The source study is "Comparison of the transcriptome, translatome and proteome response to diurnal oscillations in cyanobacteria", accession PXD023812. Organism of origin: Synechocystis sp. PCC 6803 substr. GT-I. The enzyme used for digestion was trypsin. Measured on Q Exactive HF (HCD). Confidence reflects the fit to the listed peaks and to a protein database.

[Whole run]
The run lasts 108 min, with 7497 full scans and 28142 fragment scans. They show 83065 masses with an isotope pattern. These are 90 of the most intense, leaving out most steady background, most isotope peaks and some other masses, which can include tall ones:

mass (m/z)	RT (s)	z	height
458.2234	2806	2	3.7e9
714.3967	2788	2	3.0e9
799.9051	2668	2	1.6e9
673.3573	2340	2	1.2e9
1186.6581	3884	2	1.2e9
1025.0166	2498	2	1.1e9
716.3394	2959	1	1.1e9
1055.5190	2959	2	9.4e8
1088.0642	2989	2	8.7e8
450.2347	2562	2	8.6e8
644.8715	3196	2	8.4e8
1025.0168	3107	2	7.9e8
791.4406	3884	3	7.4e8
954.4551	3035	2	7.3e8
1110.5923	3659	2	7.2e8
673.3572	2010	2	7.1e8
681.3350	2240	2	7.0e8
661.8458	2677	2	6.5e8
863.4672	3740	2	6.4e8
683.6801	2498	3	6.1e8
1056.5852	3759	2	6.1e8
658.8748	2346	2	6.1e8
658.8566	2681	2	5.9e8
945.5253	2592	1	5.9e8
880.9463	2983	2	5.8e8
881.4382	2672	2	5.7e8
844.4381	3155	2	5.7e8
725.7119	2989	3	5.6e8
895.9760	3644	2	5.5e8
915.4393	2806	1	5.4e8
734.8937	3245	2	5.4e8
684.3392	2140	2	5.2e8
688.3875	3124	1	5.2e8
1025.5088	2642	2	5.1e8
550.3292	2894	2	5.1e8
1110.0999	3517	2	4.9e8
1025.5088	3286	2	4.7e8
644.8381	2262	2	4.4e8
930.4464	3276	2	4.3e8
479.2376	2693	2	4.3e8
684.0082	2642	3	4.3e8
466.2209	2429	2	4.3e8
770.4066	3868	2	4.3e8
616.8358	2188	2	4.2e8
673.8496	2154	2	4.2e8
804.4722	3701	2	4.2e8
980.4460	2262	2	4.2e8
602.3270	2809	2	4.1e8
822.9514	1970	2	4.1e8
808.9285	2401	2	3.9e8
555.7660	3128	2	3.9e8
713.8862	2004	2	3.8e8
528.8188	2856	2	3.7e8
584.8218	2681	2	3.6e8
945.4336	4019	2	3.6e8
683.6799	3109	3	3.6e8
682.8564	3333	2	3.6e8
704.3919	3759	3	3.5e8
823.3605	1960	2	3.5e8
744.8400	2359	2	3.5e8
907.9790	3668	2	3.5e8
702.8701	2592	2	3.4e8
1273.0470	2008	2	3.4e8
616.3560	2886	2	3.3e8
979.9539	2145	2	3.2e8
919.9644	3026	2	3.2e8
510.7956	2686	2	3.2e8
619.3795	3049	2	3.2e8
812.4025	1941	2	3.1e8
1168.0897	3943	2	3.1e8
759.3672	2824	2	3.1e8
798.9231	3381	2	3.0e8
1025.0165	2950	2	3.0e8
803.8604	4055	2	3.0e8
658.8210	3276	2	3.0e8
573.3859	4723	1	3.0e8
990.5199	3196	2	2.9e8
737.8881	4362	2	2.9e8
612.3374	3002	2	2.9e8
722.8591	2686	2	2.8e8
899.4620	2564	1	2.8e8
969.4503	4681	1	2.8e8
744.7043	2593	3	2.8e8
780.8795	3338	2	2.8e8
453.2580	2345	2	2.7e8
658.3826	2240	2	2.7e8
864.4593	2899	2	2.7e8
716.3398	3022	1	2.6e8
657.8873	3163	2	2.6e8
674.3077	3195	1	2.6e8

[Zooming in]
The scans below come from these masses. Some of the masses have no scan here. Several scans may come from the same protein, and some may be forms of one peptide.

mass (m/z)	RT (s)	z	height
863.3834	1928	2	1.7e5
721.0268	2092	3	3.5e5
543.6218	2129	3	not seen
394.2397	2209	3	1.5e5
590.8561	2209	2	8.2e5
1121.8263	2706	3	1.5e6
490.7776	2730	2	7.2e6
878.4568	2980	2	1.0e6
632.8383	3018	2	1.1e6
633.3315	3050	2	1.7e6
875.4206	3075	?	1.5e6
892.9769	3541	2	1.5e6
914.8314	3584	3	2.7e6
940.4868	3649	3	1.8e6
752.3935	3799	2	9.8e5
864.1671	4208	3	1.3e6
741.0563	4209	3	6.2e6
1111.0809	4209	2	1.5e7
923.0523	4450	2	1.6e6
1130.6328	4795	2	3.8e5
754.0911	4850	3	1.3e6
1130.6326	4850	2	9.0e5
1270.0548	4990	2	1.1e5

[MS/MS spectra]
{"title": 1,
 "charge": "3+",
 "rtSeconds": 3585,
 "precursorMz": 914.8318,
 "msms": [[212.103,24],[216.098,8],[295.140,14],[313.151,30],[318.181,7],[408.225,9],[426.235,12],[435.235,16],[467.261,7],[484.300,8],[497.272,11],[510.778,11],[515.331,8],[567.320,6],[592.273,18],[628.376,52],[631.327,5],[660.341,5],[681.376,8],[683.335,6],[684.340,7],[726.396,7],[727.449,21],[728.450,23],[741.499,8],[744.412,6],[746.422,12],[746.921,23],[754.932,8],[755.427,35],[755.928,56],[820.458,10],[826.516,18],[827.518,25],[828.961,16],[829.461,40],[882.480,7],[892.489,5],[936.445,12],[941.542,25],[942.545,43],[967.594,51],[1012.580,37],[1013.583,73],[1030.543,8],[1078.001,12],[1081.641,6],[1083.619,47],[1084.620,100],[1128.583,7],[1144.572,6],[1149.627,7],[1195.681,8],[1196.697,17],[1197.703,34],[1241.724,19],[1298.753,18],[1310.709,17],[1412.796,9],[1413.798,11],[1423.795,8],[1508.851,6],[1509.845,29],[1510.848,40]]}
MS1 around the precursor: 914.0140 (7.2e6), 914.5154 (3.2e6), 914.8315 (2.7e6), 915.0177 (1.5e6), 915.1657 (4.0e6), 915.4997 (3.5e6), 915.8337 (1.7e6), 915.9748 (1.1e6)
Plausible peptides:
1. DAPPGSKPQTVQLLDNNPELLNLLR [fairly high]
From: ATP-dependent zinc metalloprotease FtsH 1 (ftsH1, P73179)
Identified fragments:
484.300  y8++
515.331  y4
741.499  y6
820.458  y22+++
967.594  y8
1081.641  y9
1195.681  y10
1310.709  y11
1423.795  y12
Probably mixed in: GIFPNTLAADVVPATIAR (2+, m/z 913.51): b3 318.181, y6 628.376, y7 727.449, y8 826.516, y9 941.542, y10 1012.580, y11 1083.619, y12 1196.697, y15 1508.851

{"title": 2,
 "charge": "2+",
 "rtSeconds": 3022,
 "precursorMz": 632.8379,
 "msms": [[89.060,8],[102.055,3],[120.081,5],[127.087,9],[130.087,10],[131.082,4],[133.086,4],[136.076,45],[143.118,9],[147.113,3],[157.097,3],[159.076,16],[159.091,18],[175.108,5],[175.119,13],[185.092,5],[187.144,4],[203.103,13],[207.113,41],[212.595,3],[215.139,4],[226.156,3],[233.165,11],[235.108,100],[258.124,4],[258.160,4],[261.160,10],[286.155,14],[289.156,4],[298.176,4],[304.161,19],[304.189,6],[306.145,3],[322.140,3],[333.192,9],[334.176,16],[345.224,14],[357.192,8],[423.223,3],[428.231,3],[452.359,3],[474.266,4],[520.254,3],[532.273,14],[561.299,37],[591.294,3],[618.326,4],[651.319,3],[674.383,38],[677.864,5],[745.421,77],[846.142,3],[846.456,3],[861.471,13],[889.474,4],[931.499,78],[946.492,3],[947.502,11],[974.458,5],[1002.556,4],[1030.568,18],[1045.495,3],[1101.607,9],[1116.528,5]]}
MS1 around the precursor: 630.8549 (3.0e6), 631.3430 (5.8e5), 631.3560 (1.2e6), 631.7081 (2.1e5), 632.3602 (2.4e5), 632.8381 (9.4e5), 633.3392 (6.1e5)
Plausible peptides:
1. YAVWAISEGLR [high]
From: Slr0315 protein (slr0315, Q55922)
Identified fragments:
102.055  imm E
136.076  imm Y
159.091  imm W
175.119  y1
207.113  a2
235.108  b2
258.124  int(WA)
258.160  int(VW-CO)
286.155  int(VW)
334.176  b3
345.224  y3
357.192  int(AVW)
428.231  int(AVWA)
474.266  y4
520.254  b4
561.299  y5
591.294  b5
674.383  y6
745.421  y7
931.499  y8
1030.568  y9
1101.607  y10
Probably mixed in: YASYALIAADNNVLDER (3+, m/z 633.32): y2 304.161, b3 322.140, y4 532.273, y8 974.458, y9 1045.495, y10 1116.528

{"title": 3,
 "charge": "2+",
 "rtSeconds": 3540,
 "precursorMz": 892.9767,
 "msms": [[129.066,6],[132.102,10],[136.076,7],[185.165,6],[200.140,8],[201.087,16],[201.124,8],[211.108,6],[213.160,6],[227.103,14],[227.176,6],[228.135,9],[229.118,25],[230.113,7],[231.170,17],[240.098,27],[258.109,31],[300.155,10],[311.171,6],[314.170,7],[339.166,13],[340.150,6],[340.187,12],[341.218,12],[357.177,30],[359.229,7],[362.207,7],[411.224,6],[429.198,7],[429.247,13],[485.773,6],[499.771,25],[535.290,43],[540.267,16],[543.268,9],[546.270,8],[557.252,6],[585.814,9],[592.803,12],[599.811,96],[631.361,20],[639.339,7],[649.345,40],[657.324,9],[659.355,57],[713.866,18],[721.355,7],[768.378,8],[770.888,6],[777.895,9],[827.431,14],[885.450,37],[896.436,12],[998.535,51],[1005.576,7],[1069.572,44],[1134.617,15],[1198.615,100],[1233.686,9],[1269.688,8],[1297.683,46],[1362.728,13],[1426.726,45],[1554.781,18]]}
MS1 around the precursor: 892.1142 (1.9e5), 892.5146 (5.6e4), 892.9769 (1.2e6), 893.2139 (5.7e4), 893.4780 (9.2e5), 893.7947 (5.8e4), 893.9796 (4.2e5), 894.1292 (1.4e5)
Plausible peptides:
1. LREM[+15.9949]IPEIAEVEQVL [high]
From: NifU protein (ssl2667, P74558)
Identified fragments:
132.102  y1
200.140  int(QV-CO)
201.087  int(AE)
201.124  int(EV-CO)
211.108  int(EV-H2O)
213.160  y2-H2O
227.103  int(PE)
228.135  int(QV)
229.118  int(EV)
230.113  int(EQ-CO)
231.170  y2
240.098  int(EQ-H2O)
258.109  int(EQ)
300.155  int(AEV)
314.170  int(EIA)
339.166  int(VEQ-H2O)
340.187  int(IPE)
341.218  y3-H2O
357.177  int(VEQ)
359.229  y3
411.224  int(PEIA)
429.198  int(AEVE)
499.771  b8++
535.290  b9++
540.267  int(PEIAE)
546.270  b4
599.811  b10++
631.361  a5
639.339  int(PEIAEV)
649.345  b11++
659.355  b5
713.866  b12++
777.895  b13++
827.431  b14++
885.450  b7
998.535  b8
1005.576  b9-CH4SO
1069.572  b9
1134.617  b10-CH4SO
1198.615  b10
1233.686  b11-CH4SO
1269.688  a11
1297.683  b11
1362.728  b12-CH4SO
1426.726  b12
1554.781  b13

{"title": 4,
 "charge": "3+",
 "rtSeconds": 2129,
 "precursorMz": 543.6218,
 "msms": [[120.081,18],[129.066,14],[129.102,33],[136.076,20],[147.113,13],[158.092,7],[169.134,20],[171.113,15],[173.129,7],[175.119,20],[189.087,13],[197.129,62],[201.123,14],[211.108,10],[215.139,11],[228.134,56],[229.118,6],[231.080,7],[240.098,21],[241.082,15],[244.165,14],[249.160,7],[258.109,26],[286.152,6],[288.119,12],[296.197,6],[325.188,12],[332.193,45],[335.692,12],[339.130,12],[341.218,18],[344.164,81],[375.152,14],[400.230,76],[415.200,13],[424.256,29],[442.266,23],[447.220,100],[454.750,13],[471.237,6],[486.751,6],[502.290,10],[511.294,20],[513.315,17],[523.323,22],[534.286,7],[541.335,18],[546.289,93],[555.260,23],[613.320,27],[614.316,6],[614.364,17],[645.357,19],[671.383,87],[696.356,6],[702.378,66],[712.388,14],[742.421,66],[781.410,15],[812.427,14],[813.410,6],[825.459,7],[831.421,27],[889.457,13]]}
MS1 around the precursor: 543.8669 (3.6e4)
Plausible peptides:
1. VQLTVEQEGVVN[+0.9840]GQK [high]
From: Slr1301 protein (slr1301, P72839)
Identified fragments:
129.102  y1-H2O
147.113  y1
211.108  b2-NH3
228.134  b2
332.193  y3
341.218  b3
424.256  b4-H2O
442.266  b4
447.220  y4
471.237  y9-H2O++
523.323  b5-H2O
541.335  b5
546.289  y5
645.357  y6
702.378  y7
781.410  b7-NH3
813.410  y8-H2O
831.421  y8

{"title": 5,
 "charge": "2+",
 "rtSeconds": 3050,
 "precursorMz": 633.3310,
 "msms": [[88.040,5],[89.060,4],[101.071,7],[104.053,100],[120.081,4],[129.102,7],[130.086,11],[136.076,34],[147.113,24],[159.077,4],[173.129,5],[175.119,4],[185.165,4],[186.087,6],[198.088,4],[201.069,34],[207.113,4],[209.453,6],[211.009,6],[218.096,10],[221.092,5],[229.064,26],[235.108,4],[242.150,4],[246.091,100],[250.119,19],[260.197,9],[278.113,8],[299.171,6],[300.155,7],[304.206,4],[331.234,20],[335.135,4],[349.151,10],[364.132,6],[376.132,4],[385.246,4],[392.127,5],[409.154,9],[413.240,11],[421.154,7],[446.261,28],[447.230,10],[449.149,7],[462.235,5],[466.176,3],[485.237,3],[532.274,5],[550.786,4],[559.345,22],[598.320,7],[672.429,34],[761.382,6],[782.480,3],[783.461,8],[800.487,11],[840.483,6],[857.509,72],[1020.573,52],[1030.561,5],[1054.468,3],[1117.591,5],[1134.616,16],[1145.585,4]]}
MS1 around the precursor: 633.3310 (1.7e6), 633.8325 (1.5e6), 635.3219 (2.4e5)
Plausible peptides:
1. MNYGQLIDAIK [high]
From: ATP-dependent zinc metalloprotease FtsH 1 (ftsH1, P73179)
Identified fragments:
88.040  imm D
101.071  imm Q
104.053  imm M
129.102  y1-H2O
130.086  y1-NH3
136.076  imm Y
147.113  y1
186.087  int(GQ)
218.096  a2
221.092  int(YG)
229.064  b2-NH3
242.150  int(QL)
246.091  b2
250.119  int(NY-CO)
260.197  y2
278.113  int(NY)
299.171  int(GQL)
300.155  int(IDA)
331.234  y3
335.135  int(NYG)
349.151  int(YGQ)
392.127  b3-NH3
409.154  b3
413.240  int(LIDA)
446.261  y4
449.149  b4-NH3
462.235  int(YGQL)
466.176  b4
559.345  y5
672.429  y6
782.480  y7-H2O
783.461  y7-NH3
800.487  y7
840.483  y8-NH3
857.509  y8
1020.573  y9
1117.591  y10-NH3
1134.616  y10

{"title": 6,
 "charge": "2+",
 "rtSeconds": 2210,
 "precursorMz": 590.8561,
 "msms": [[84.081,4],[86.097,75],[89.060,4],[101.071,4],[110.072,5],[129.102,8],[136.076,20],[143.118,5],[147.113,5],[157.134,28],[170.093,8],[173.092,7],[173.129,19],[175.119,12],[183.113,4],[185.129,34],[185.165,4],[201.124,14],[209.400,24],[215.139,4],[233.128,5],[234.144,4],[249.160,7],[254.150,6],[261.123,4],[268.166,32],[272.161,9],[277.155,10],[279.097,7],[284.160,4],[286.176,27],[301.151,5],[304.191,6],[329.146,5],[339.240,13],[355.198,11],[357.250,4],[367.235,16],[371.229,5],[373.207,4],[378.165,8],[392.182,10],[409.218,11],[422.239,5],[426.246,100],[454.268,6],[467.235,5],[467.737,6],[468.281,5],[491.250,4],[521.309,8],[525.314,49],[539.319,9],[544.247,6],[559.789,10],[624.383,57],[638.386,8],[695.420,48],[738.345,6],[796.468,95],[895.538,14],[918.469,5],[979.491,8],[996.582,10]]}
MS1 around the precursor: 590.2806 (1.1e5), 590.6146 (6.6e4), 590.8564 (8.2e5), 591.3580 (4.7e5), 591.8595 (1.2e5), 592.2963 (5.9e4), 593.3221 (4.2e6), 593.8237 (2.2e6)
Plausible peptides:
1. LATVTAVVPPGR [high]
From: Alpha-D-glucose-1-phosphate cytidylyltransferase (rfbF, P72885)
Identified fragments:
86.097  imm L/I
157.134  a2
173.092  int(AT)
173.129  int(TV-CO)
175.119  y1
183.113  int(TV-H2O)
185.129  b2
201.124  int(TV)
254.150  int(ATV-H2O)
268.166  b3-H2O
272.161  int(ATV)
286.176  b3
367.235  b4-H2O
371.229  int(VTAV)
373.207  int(ATVT)
409.218  y4-NH3
426.246  y4
468.281  b5-H2O
525.314  y5
539.319  b6-H2O
624.383  y6
638.386  b7-H2O
695.420  y7
796.468  y8
895.538  y9
996.582  y10

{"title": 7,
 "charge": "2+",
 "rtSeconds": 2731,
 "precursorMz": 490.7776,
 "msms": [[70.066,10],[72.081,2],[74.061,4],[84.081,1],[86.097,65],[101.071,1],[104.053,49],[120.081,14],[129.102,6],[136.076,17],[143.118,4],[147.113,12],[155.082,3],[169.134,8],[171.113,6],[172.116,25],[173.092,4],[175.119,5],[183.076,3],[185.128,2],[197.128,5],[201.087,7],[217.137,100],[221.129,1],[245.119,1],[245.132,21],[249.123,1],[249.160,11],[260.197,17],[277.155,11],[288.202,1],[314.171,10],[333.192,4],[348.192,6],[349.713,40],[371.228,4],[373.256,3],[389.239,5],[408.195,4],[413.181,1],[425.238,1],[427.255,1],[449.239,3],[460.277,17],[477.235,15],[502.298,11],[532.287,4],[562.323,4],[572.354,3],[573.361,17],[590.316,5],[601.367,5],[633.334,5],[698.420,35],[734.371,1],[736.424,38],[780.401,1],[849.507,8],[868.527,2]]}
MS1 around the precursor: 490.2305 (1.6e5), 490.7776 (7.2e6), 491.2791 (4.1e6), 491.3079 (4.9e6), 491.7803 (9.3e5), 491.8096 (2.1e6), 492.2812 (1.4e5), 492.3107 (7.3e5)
Plausible peptides:
1. MLYLAEIK [high]
From: Slr1301 protein (slr1301, P72839)
Identified fragments:
84.081  imm K-NH3
86.097  imm L/I
104.053  imm M
129.102  y1-H2O
136.076  imm Y
147.113  y1
173.092  int(AE-CO)
183.076  int(AE-H2O)
185.128  int(LA)
201.087  int(AE)
217.137  a2
245.132  b2
249.160  int(LY-CO)
260.197  y2
277.155  int(LY)
314.171  int(LAE)
348.192  int(YLA)
371.228  y3-H2O
389.239  y3
408.195  b3
427.255  int(LAEI)
460.277  y4
477.235  int(YLAE)
573.361  y5
736.424  y6
849.507  y7
Probably mixed in: LGLPVEVVR (2+, m/z 491.31): b2 171.113, y1 175.119, y3 373.256, y4 502.298, y5 601.367, y6 698.420, y8 868.527

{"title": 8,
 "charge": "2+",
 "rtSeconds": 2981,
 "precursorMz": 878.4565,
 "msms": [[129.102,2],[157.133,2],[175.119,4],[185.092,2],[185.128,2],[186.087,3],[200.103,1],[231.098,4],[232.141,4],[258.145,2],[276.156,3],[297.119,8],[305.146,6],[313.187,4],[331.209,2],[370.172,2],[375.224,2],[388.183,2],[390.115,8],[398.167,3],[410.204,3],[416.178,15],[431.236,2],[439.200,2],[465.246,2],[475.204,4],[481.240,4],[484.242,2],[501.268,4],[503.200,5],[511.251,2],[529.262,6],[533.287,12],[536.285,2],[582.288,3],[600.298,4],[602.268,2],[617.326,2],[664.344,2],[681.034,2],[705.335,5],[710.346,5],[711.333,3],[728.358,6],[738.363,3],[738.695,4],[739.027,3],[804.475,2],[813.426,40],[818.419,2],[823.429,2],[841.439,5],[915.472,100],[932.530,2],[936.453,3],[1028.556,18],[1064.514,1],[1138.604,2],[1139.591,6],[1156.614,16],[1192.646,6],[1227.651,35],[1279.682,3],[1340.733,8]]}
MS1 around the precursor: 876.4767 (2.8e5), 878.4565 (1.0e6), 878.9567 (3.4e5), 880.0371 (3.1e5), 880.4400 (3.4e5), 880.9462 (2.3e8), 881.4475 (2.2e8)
Plausible peptides: unknown

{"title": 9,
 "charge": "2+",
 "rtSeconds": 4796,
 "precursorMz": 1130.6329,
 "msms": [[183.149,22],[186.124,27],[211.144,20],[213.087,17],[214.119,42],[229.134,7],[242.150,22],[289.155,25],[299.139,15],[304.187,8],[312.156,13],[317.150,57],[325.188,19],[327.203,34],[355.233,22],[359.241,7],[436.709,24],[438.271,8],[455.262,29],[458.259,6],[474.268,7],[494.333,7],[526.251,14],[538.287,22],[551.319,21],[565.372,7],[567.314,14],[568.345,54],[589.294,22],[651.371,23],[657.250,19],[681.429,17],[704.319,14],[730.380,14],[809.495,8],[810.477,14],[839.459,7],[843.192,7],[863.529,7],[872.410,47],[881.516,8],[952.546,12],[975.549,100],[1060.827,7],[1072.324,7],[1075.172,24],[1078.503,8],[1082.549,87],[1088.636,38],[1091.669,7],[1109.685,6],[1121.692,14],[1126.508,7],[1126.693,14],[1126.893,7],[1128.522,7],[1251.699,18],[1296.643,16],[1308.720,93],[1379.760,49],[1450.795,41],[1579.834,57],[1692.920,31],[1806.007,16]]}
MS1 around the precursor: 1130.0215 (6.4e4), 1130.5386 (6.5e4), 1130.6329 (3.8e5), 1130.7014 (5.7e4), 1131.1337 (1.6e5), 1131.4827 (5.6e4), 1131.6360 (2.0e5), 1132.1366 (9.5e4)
Plausible peptides:
1. NVLQLIEAAGYLPQVIEYVK [high]
From: Arsenate reductase ArsI1 (arsI1, Q6ZEM6) (or a close relative)
Identified fragments:
183.149  int(LP-CO)
186.124  a2
211.144  int(LP)
214.119  b2
242.150  int(LQ)
325.188  int(PQV)
327.203  b3
355.233  int(LQL)
438.271  int(LPQV)
455.262  b4
538.287  y4
551.319  b5-NH3
567.314  int(PQVIE)
568.345  b5
651.371  y5
681.429  b6
730.380  int(PQVIEY)
810.477  b7
881.516  b8
952.546  b9
975.549  y8
1088.636  y9
1251.699  y10
1308.720  y11
1379.760  y12
1450.795  y13
1579.834  y14
1692.920  y15
1806.007  y16

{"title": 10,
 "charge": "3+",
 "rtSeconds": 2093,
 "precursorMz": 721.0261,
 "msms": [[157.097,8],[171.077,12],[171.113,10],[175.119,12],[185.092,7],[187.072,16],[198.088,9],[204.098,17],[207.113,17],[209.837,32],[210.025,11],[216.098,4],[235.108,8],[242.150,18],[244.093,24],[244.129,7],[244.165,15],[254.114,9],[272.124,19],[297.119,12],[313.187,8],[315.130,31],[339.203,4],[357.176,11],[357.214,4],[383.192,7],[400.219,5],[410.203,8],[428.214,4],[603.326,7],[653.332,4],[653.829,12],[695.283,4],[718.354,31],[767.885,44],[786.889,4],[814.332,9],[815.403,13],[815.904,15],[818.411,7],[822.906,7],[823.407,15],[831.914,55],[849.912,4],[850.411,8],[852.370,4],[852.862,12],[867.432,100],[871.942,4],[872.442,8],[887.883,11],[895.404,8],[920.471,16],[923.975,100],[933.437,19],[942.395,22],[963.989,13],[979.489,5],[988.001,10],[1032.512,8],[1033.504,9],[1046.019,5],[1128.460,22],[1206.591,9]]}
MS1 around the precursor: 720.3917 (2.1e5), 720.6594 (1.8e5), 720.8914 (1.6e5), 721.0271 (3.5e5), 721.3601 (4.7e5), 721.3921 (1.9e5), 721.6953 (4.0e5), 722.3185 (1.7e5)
Plausible peptides:
1. AN[+0.9840]QLAQVEQQRYEVEQAR [fairly high]
From: Slr1301 protein (slr1301, P72839)
Identified fragments:
175.119  y1
187.072  b2
216.098  int(N[+0.9840]Q-CO)
242.150  int(QL)
244.093  int(N[+0.9840]Q)
297.119  b3-H2O
313.187  int(QLA)
315.130  b3
357.176  int(N[+0.9840]QL)
400.219  a4
410.203  b4-H2O
428.214  b4
653.829  y10++
718.354  y11++
767.885  y12++
822.906  y13-H2O++
823.407  y13-NH3++
831.914  y13++
867.432  y14++
923.975  y15++
979.489  y16-NH3++
988.001  y16++
1033.504  y8-NH3

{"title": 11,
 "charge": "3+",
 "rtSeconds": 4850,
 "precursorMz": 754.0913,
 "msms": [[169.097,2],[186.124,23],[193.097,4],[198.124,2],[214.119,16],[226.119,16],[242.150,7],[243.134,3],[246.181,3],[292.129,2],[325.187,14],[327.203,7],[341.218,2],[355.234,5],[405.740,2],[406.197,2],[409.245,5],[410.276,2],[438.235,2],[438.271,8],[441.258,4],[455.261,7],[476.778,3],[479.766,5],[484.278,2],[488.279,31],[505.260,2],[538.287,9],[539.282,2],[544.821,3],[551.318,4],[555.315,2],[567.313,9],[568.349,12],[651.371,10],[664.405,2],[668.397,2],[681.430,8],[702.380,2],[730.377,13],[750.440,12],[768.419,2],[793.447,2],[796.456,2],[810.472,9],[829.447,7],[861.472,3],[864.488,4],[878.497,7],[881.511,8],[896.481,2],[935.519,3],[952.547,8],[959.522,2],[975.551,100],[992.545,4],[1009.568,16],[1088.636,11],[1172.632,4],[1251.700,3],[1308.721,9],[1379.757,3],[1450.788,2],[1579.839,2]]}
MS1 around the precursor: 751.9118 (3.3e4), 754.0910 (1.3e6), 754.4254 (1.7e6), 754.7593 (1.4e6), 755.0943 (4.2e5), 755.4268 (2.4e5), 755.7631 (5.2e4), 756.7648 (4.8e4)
The same neutral mass as scan 9, in a different charge state. The peaks in common include that scan's y5, y8, y9, y10, y11, y12, y13 and y14.
Plausible peptides:
1. NVLQLIEAAGYLPQVIEYVK [high]
From: Arsenate reductase ArsI1 (arsI1, Q6ZEM6) (or a close relative)
Identified fragments:
186.124  a2
198.124  int(PQ-CO)
214.119  b2
226.119  int(PQ)
242.150  int(LQ)
243.134  int(IE)
246.181  y2
292.129  int(AGY)
325.187  int(PQV)
327.203  b3
341.218  int(VLQ)
355.234  int(LQL)
406.197  int(IEY)
409.245  y3
438.235  b4-NH3
438.271  int(LPQV)
455.261  b4
479.766  y8-NH3++
484.278  int(QLIE)
488.279  y8++
538.287  y4
544.821  y9++
551.318  b5-NH3
567.313  int(PQVIE)
568.349  b5
651.371  y5
664.405  b6-NH3
681.430  b6
730.377  int(PQVIEY)
750.440  y6
793.447  b7-NH3
810.472  b7
861.472  y7-NH3
864.488  b8-NH3
878.497  y7
881.511  b8
935.519  b9-NH3
952.547  b9
975.551  y8
992.545  b10-NH3
1009.568  b10
1088.636  y9
1172.632  b11
1251.700  y10
1308.721  y11
1379.757  y12
1450.788  y13
1579.839  y14

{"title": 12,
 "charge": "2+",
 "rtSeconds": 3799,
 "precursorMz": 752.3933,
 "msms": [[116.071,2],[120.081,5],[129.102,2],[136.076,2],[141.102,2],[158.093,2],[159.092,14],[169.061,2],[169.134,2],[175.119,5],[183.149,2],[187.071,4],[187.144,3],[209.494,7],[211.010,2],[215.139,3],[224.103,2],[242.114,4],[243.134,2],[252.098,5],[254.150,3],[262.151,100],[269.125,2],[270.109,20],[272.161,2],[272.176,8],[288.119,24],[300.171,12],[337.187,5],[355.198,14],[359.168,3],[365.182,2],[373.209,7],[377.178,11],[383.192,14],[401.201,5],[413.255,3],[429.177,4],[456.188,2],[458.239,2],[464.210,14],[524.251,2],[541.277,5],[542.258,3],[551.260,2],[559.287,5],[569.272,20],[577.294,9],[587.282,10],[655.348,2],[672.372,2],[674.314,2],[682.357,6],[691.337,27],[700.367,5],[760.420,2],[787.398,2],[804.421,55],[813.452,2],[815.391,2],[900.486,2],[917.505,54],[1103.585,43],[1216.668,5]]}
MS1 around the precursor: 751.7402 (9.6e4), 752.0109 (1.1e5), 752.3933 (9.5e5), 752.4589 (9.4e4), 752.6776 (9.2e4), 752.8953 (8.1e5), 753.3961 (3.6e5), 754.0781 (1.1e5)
Plausible peptides:
1. EGTLWILNLSN[+0.9840]SR [high]
From: Slr1301 protein (slr1301, P72839)
Identified fragments:
158.093  y1-NH3
159.092  imm W
169.061  b2-H2O
175.119  y1
187.071  b2
187.144  int(TL-CO)
215.139  int(TL)
254.150  int(GTL-H2O)
262.151  y2
270.109  b3-H2O
272.161  int(GTL)
272.176  int(LW-CO)
288.119  b3
300.171  int(LW)
359.168  y3-H2O
373.209  a4
377.178  y3
383.192  b4-H2O
401.201  b4
413.255  int(LWI)
458.239  int(GTLW)
464.210  y4
559.287  y5-H2O
569.272  b5-H2O
577.294  y5
587.282  b5
672.372  a6
674.314  y6-NH3
682.357  b6-H2O
691.337  y6
700.367  b6
787.398  y7-NH3
804.421  y7
813.452  b7
900.486  y8-NH3
917.505  y8
1103.585  y9
1216.668  y10

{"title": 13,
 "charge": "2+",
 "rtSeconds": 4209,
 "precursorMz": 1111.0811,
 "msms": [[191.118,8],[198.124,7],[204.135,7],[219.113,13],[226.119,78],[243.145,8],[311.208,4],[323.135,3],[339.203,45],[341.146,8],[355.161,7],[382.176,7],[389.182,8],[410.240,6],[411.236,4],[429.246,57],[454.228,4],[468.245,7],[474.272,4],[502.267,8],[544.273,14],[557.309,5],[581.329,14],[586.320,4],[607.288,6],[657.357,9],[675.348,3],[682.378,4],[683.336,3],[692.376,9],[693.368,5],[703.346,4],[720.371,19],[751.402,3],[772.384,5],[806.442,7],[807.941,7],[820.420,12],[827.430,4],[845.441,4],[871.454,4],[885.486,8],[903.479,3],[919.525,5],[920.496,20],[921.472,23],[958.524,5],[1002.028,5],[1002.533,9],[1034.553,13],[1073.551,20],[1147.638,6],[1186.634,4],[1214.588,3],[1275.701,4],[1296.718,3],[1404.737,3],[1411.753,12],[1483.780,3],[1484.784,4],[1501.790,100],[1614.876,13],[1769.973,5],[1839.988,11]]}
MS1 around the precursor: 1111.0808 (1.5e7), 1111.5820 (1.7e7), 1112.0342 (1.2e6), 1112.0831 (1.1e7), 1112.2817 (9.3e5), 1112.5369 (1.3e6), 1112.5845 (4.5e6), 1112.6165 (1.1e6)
Plausible peptides:
1. AFYPQLPEQLITYLDPQGK [high]
From: Purine nucleoside phosphorylase slr1573 (slr1573, P74606)
Identified fragments:
191.118  a2
198.124  int(PQ-CO)
204.135  y2
219.113  b2
226.119  int(PQ)
339.203  int(PQL)
341.146  int(DPQ)
355.161  int(PEQ)
382.176  b3
389.182  int(YPQ)
411.236  y4-H2O
429.246  y4
454.228  int(LDPQ)
468.245  int(QLPE)
502.267  int(YPQL)
544.273  y5
581.329  int(PEQLI)
607.288  b5
657.357  y6
682.378  int(PEQLIT)
692.376  a6
703.346  b6-NH3
720.371  b6
751.402  y13++
807.941  y14++
820.420  y7
920.496  y16++
921.472  y8
1002.028  y17++
1002.533  y17++ M+1
1034.553  y9
1147.638  y10
1275.701  y11
1404.737  y12
1483.780  y13-H2O
1484.784  y13-H2O M+1
1501.790  y13
1614.876  y14
1839.988  y16

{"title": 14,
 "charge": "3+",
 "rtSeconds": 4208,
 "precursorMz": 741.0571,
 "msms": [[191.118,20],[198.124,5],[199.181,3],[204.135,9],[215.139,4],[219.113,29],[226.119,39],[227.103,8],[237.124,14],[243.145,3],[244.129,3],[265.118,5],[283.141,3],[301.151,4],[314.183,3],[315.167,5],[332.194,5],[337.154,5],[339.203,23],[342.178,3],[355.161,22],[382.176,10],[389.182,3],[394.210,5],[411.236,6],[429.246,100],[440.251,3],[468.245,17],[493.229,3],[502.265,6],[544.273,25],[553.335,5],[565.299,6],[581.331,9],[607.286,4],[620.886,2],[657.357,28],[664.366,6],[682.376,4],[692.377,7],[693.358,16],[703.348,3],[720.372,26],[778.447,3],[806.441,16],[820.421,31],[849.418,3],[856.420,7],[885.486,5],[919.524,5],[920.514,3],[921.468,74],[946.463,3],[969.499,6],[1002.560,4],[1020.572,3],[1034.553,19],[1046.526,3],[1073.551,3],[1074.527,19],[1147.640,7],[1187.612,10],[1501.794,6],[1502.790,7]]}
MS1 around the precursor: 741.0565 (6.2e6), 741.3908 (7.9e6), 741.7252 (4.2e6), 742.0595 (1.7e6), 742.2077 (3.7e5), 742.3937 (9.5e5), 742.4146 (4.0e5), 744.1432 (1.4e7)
Same neutral mass as scan 13, in a different charge state and at about the same time. The peaks in common include scan 13's y4, y5, y6, y7, y8, y9, y10 and y13.
Plausible peptides:
1. AFYPQLPEQLITYLDPQGK [high]
From: Purine nucleoside phosphorylase slr1573 (slr1573, P74606)
Identified fragments:
191.118  a2
198.124  int(PQ-CO)
204.135  y2
215.139  int(IT)
219.113  b2
226.119  int(PQ)
227.103  int(PE)
237.124  int(TY-CO)
265.118  int(TY)
283.141  int(PQG)
314.183  y3-H2O
315.167  y3-NH3
332.194  y3
339.203  int(PQL)
355.161  int(PEQ)
382.176  b3
389.182  int(YPQ)
411.236  y4-H2O
429.246  y4
468.245  int(QLPE)
493.229  int(TYLD)
502.265  int(YPQL)
544.273  y5
565.299  int(PQLPE)
581.331  int(PEQLI)
607.286  b5
657.357  y6
682.376  int(PEQLIT)
692.377  a6
693.358  int(PQLPEQ)
703.348  b6-NH3
720.372  b6
820.421  y7
921.468  y8
946.463  b8
1034.553  y9
1046.526  a9
1074.527  b9
1147.640  y10
1187.612  b10
1501.794  y13
1502.790  y13 M+1

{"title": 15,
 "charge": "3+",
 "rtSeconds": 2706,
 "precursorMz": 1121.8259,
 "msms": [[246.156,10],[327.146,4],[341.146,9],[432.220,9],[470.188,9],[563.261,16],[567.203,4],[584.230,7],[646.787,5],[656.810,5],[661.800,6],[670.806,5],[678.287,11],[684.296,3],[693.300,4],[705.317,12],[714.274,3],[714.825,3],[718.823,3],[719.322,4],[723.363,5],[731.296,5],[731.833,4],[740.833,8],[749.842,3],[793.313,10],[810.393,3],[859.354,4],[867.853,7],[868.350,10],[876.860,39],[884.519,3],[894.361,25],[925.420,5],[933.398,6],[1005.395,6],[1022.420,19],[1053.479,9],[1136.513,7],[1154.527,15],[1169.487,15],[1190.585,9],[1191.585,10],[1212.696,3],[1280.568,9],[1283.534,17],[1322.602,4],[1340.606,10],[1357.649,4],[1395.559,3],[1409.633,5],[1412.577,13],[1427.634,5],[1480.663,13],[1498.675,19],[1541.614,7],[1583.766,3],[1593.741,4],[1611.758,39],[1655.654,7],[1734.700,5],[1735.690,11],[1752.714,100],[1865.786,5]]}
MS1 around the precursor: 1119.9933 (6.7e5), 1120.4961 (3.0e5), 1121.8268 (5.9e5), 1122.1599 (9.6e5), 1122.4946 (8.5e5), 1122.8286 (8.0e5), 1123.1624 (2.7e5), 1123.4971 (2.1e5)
Plausible peptides:
1. LLAC[+57.0215]QHSDQTWSALPNEENFQTDDMGEAR [high]
From: Slr1301 protein (slr1301, P72839)
Identified fragments:
246.156  y2
341.146  int(PNE)
432.220  y4
470.188  int(PNEE)
563.261  y5
584.230  int(PNEEN)
661.800  b11-H2O++
670.806  b11++
678.287  y6
705.317  b12-H2O++
723.363  b6
731.296  int(PNEENF)
740.833  b13-H2O++
749.842  b13++
793.313  y7
810.393  b7
867.853  y15-H2O++
868.350  y15-NH3++
876.860  y15++
894.361  y8
925.420  b8
933.398  y16++
1005.395  y9-NH3
1022.420  y9
1053.479  b9
1136.513  b10-H2O
1154.527  b10
1169.487  y10
1283.534  y11
1322.602  b11-H2O
1340.606  b11
1395.559  y12-NH3
1409.633  b12-H2O
1412.577  y12
1427.634  b12
1480.663  b13-H2O
1498.675  b13
1541.614  y13
1583.766  a14
1593.741  b14-H2O
1611.758  b14
1655.654  y14
1734.700  y15-H2O
1735.690  y15-NH3
1752.714  y15
1865.786  y16

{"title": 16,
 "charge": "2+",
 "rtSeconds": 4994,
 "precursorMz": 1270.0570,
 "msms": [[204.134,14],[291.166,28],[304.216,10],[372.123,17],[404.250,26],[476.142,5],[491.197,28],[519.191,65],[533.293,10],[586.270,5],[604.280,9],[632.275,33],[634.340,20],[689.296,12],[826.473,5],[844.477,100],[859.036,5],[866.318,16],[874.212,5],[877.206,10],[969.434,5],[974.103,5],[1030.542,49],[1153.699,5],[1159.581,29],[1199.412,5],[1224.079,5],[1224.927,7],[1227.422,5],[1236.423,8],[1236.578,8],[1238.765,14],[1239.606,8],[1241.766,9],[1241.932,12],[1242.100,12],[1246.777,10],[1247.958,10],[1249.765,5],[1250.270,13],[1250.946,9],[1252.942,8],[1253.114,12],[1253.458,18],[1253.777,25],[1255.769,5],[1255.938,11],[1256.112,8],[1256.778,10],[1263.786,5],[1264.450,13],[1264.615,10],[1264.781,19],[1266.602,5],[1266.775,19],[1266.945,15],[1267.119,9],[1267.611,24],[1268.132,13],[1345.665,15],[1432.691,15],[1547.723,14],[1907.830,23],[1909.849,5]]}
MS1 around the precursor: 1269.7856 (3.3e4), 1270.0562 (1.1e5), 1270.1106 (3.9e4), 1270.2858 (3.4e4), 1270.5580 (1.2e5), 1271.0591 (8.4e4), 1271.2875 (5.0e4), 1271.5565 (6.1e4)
Plausible peptides:
1. C[+39.9949]LDFIGGDMDSWEGEPLTELSGK [medium]
From: Alpha-D-glucose-1-phosphate cytidylyltransferase (rfbF, P72885), if the peptide is right
Identified fragments:
204.134  y2
291.166  y3
372.123  b3
404.250  y4
491.197  a4
519.191  b4
533.293  y5
604.280  a5
632.275  b5
634.340  y6
689.296  b6
826.473  y8-H2O
844.477  y8
1030.542  y10
1159.581  y11
1345.665  y12
1432.691  y13
1547.723  y14
1907.830  y18

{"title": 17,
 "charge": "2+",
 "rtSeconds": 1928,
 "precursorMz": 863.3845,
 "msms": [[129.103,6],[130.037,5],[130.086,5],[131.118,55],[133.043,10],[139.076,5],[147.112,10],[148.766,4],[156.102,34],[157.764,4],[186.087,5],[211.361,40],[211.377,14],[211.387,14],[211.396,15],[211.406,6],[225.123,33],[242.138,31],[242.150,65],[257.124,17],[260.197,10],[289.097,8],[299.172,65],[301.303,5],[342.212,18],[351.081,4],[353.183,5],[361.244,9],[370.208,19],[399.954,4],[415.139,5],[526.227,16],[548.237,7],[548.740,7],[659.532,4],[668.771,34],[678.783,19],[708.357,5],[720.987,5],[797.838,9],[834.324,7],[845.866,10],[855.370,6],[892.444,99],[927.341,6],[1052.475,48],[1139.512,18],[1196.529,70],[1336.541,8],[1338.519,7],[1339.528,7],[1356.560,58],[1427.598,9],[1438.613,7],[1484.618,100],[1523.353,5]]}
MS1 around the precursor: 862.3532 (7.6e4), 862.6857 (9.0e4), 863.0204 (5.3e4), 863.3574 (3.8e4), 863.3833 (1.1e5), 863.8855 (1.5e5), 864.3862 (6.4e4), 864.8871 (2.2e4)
Plausible peptides:
1. LQGAC[+57.0215]GSC[+57.0215]PSS[+27.9949]TMTLK [low]
2. LQGAC[+57.0215]GSC[+57.0215]PSST[+27.9949]MTLK [very low]
3. LQGAC[+57.0215]GSC[+57.0215]PS[+27.9949]STMTLK [very low]
From: NifU protein (ssl2667, P74558)
Identified fragments (top candidate):
129.103  y1-H2O
130.086  y1-NH3
133.043  imm C(cam)
147.112  y1
186.087  int(QG)
225.123  b2-NH3
242.150  b2
257.124  int(QGA)
260.197  y2
289.097  int(GAC[+57.0215])
299.172  b3
342.212  a4
353.183  b4-NH3
361.244  y3
370.208  b4
678.783  y12++
708.357  y6
797.838  y15-H2O++
834.324  b8
892.444  y8
1052.475  y9
1139.512  y10
1196.529  y11
1339.528  y12-NH3
1356.560  y12
1427.598  y13
1484.618  y14

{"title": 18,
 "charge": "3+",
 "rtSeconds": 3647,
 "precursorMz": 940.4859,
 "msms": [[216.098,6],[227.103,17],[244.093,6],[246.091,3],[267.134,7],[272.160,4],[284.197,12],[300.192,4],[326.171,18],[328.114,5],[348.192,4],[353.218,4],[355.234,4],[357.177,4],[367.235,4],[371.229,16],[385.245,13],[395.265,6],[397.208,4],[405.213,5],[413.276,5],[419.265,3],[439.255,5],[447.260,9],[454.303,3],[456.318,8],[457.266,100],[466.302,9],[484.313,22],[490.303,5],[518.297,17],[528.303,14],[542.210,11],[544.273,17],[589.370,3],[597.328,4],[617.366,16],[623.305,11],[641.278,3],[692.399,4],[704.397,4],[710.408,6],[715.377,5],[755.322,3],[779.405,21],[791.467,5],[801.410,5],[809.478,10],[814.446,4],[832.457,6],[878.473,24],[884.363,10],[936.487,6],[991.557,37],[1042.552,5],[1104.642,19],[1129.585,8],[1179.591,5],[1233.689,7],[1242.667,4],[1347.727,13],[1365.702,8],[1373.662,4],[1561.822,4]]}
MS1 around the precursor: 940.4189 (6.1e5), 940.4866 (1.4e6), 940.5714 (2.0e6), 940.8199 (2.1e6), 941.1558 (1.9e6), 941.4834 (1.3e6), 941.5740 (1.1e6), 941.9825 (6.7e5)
Plausible peptides:
1. AVLYAVSQPDDVDVNEIIVRPTASTF [high]
From: Slr0315 protein (slr0315, Q55922)
Identified fragments:
267.134  y2
284.197  b3
328.114  int(PDD)
348.192  int(LYA)
357.177  int(NEI)
419.265  a4
447.260  b4
490.303  a5
518.297  b5
542.210  int(PDDVD)
589.370  a6
617.366  b6
623.305  y6
641.278  int(PDDVDV)
704.397  b7
779.405  y7
814.446  b8-H2O
832.457  b8
878.473  y8
991.557  y9
1104.642  y10
1233.689  y11
1347.727  y12
1365.702  y25-H2O++
1373.662  b13
1561.822  y14

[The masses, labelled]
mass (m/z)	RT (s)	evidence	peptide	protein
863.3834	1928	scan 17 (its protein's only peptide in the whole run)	LQGAC[+57.0215]GSC[+57.0215]PSS[+27.9949]TMTLK (site uncertain)	NifU protein (P74558) (rests on one peptide)
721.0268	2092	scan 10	AN[+0.9840]QLAQVEQQRYEVEQAR	Slr1301 protein (P72839)
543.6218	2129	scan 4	VQLTVEQEGVVN[+0.9840]GQK	Slr1301 protein (P72839)
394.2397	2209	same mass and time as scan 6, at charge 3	LATVTAVVPPGR	rfbF
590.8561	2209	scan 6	LATVTAVVPPGR	rfbF
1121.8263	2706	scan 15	LLAC[+57.0215]QHSDQTWSALPNEENFQTDDMGEAR	Slr1301 protein (P72839)
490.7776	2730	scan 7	MLYLAEIK	Slr1301 protein (P72839)
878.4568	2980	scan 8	unassigned	-
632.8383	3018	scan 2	YAVWAISEGLR	Slr0315 protein (Q55922)
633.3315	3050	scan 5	MNYGQLIDAIK	ftsH1
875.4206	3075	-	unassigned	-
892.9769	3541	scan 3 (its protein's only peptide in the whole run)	LREM[+15.9949]IPEIAEVEQVL	NifU protein (P74558) (rests on one peptide)
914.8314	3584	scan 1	DAPPGSKPQTVQLLDNNPELLNLLR	ftsH1
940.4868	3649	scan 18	AVLYAVSQPDDVDVNEIIVRPTASTF	Slr0315 protein (Q55922)
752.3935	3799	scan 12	EGTLWILNLSN[+0.9840]SR	Slr1301 protein (P72839)
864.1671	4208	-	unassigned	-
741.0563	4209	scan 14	AFYPQLPEQLITYLDPQGK	slr1573
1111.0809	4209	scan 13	AFYPQLPEQLITYLDPQGK	slr1573
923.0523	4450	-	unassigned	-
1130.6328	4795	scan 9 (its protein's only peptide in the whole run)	NVLQLIEAAGYLPQVIEYVK	arsI1 (or a close relative) (rests on one peptide)
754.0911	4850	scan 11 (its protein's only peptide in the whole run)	NVLQLIEAAGYLPQVIEYVK	arsI1 (or a close relative) (rests on one peptide)
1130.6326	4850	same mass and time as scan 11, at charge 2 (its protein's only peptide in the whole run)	NVLQLIEAAGYLPQVIEYVK	arsI1 (or a close relative) (rests on one peptide)
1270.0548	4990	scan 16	C[+39.9949]LDFIGGDMDSWEGEPLTELSGK (uncertain)	rfbF, if the peptide is right

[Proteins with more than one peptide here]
- Scans 1 and 5: 2 peptides of ATP-dependent zinc metalloprotease FtsH 1 (ftsH1, P73179). These scans cover residues 84-94 and 116-140 of its 665 residues.
- Scans 2 and 18: 2 peptides of Slr0315 protein (slr0315, Q55922). These scans cover residues 160-170 and 219-244 of its 244 residues.
- Scans 3 and 17: 2 peptides of NifU protein (ssl2667, P74558). These scans cover residues 40-55 and 62-76 of its 76 residues.
- Scans 4, 7, 10, 12 and 15: 5 peptides of Slr1301 protein (slr1301, P72839). These scans cover residues 1-8, 24-65, 131-148 and 261-275 of its 535 residues.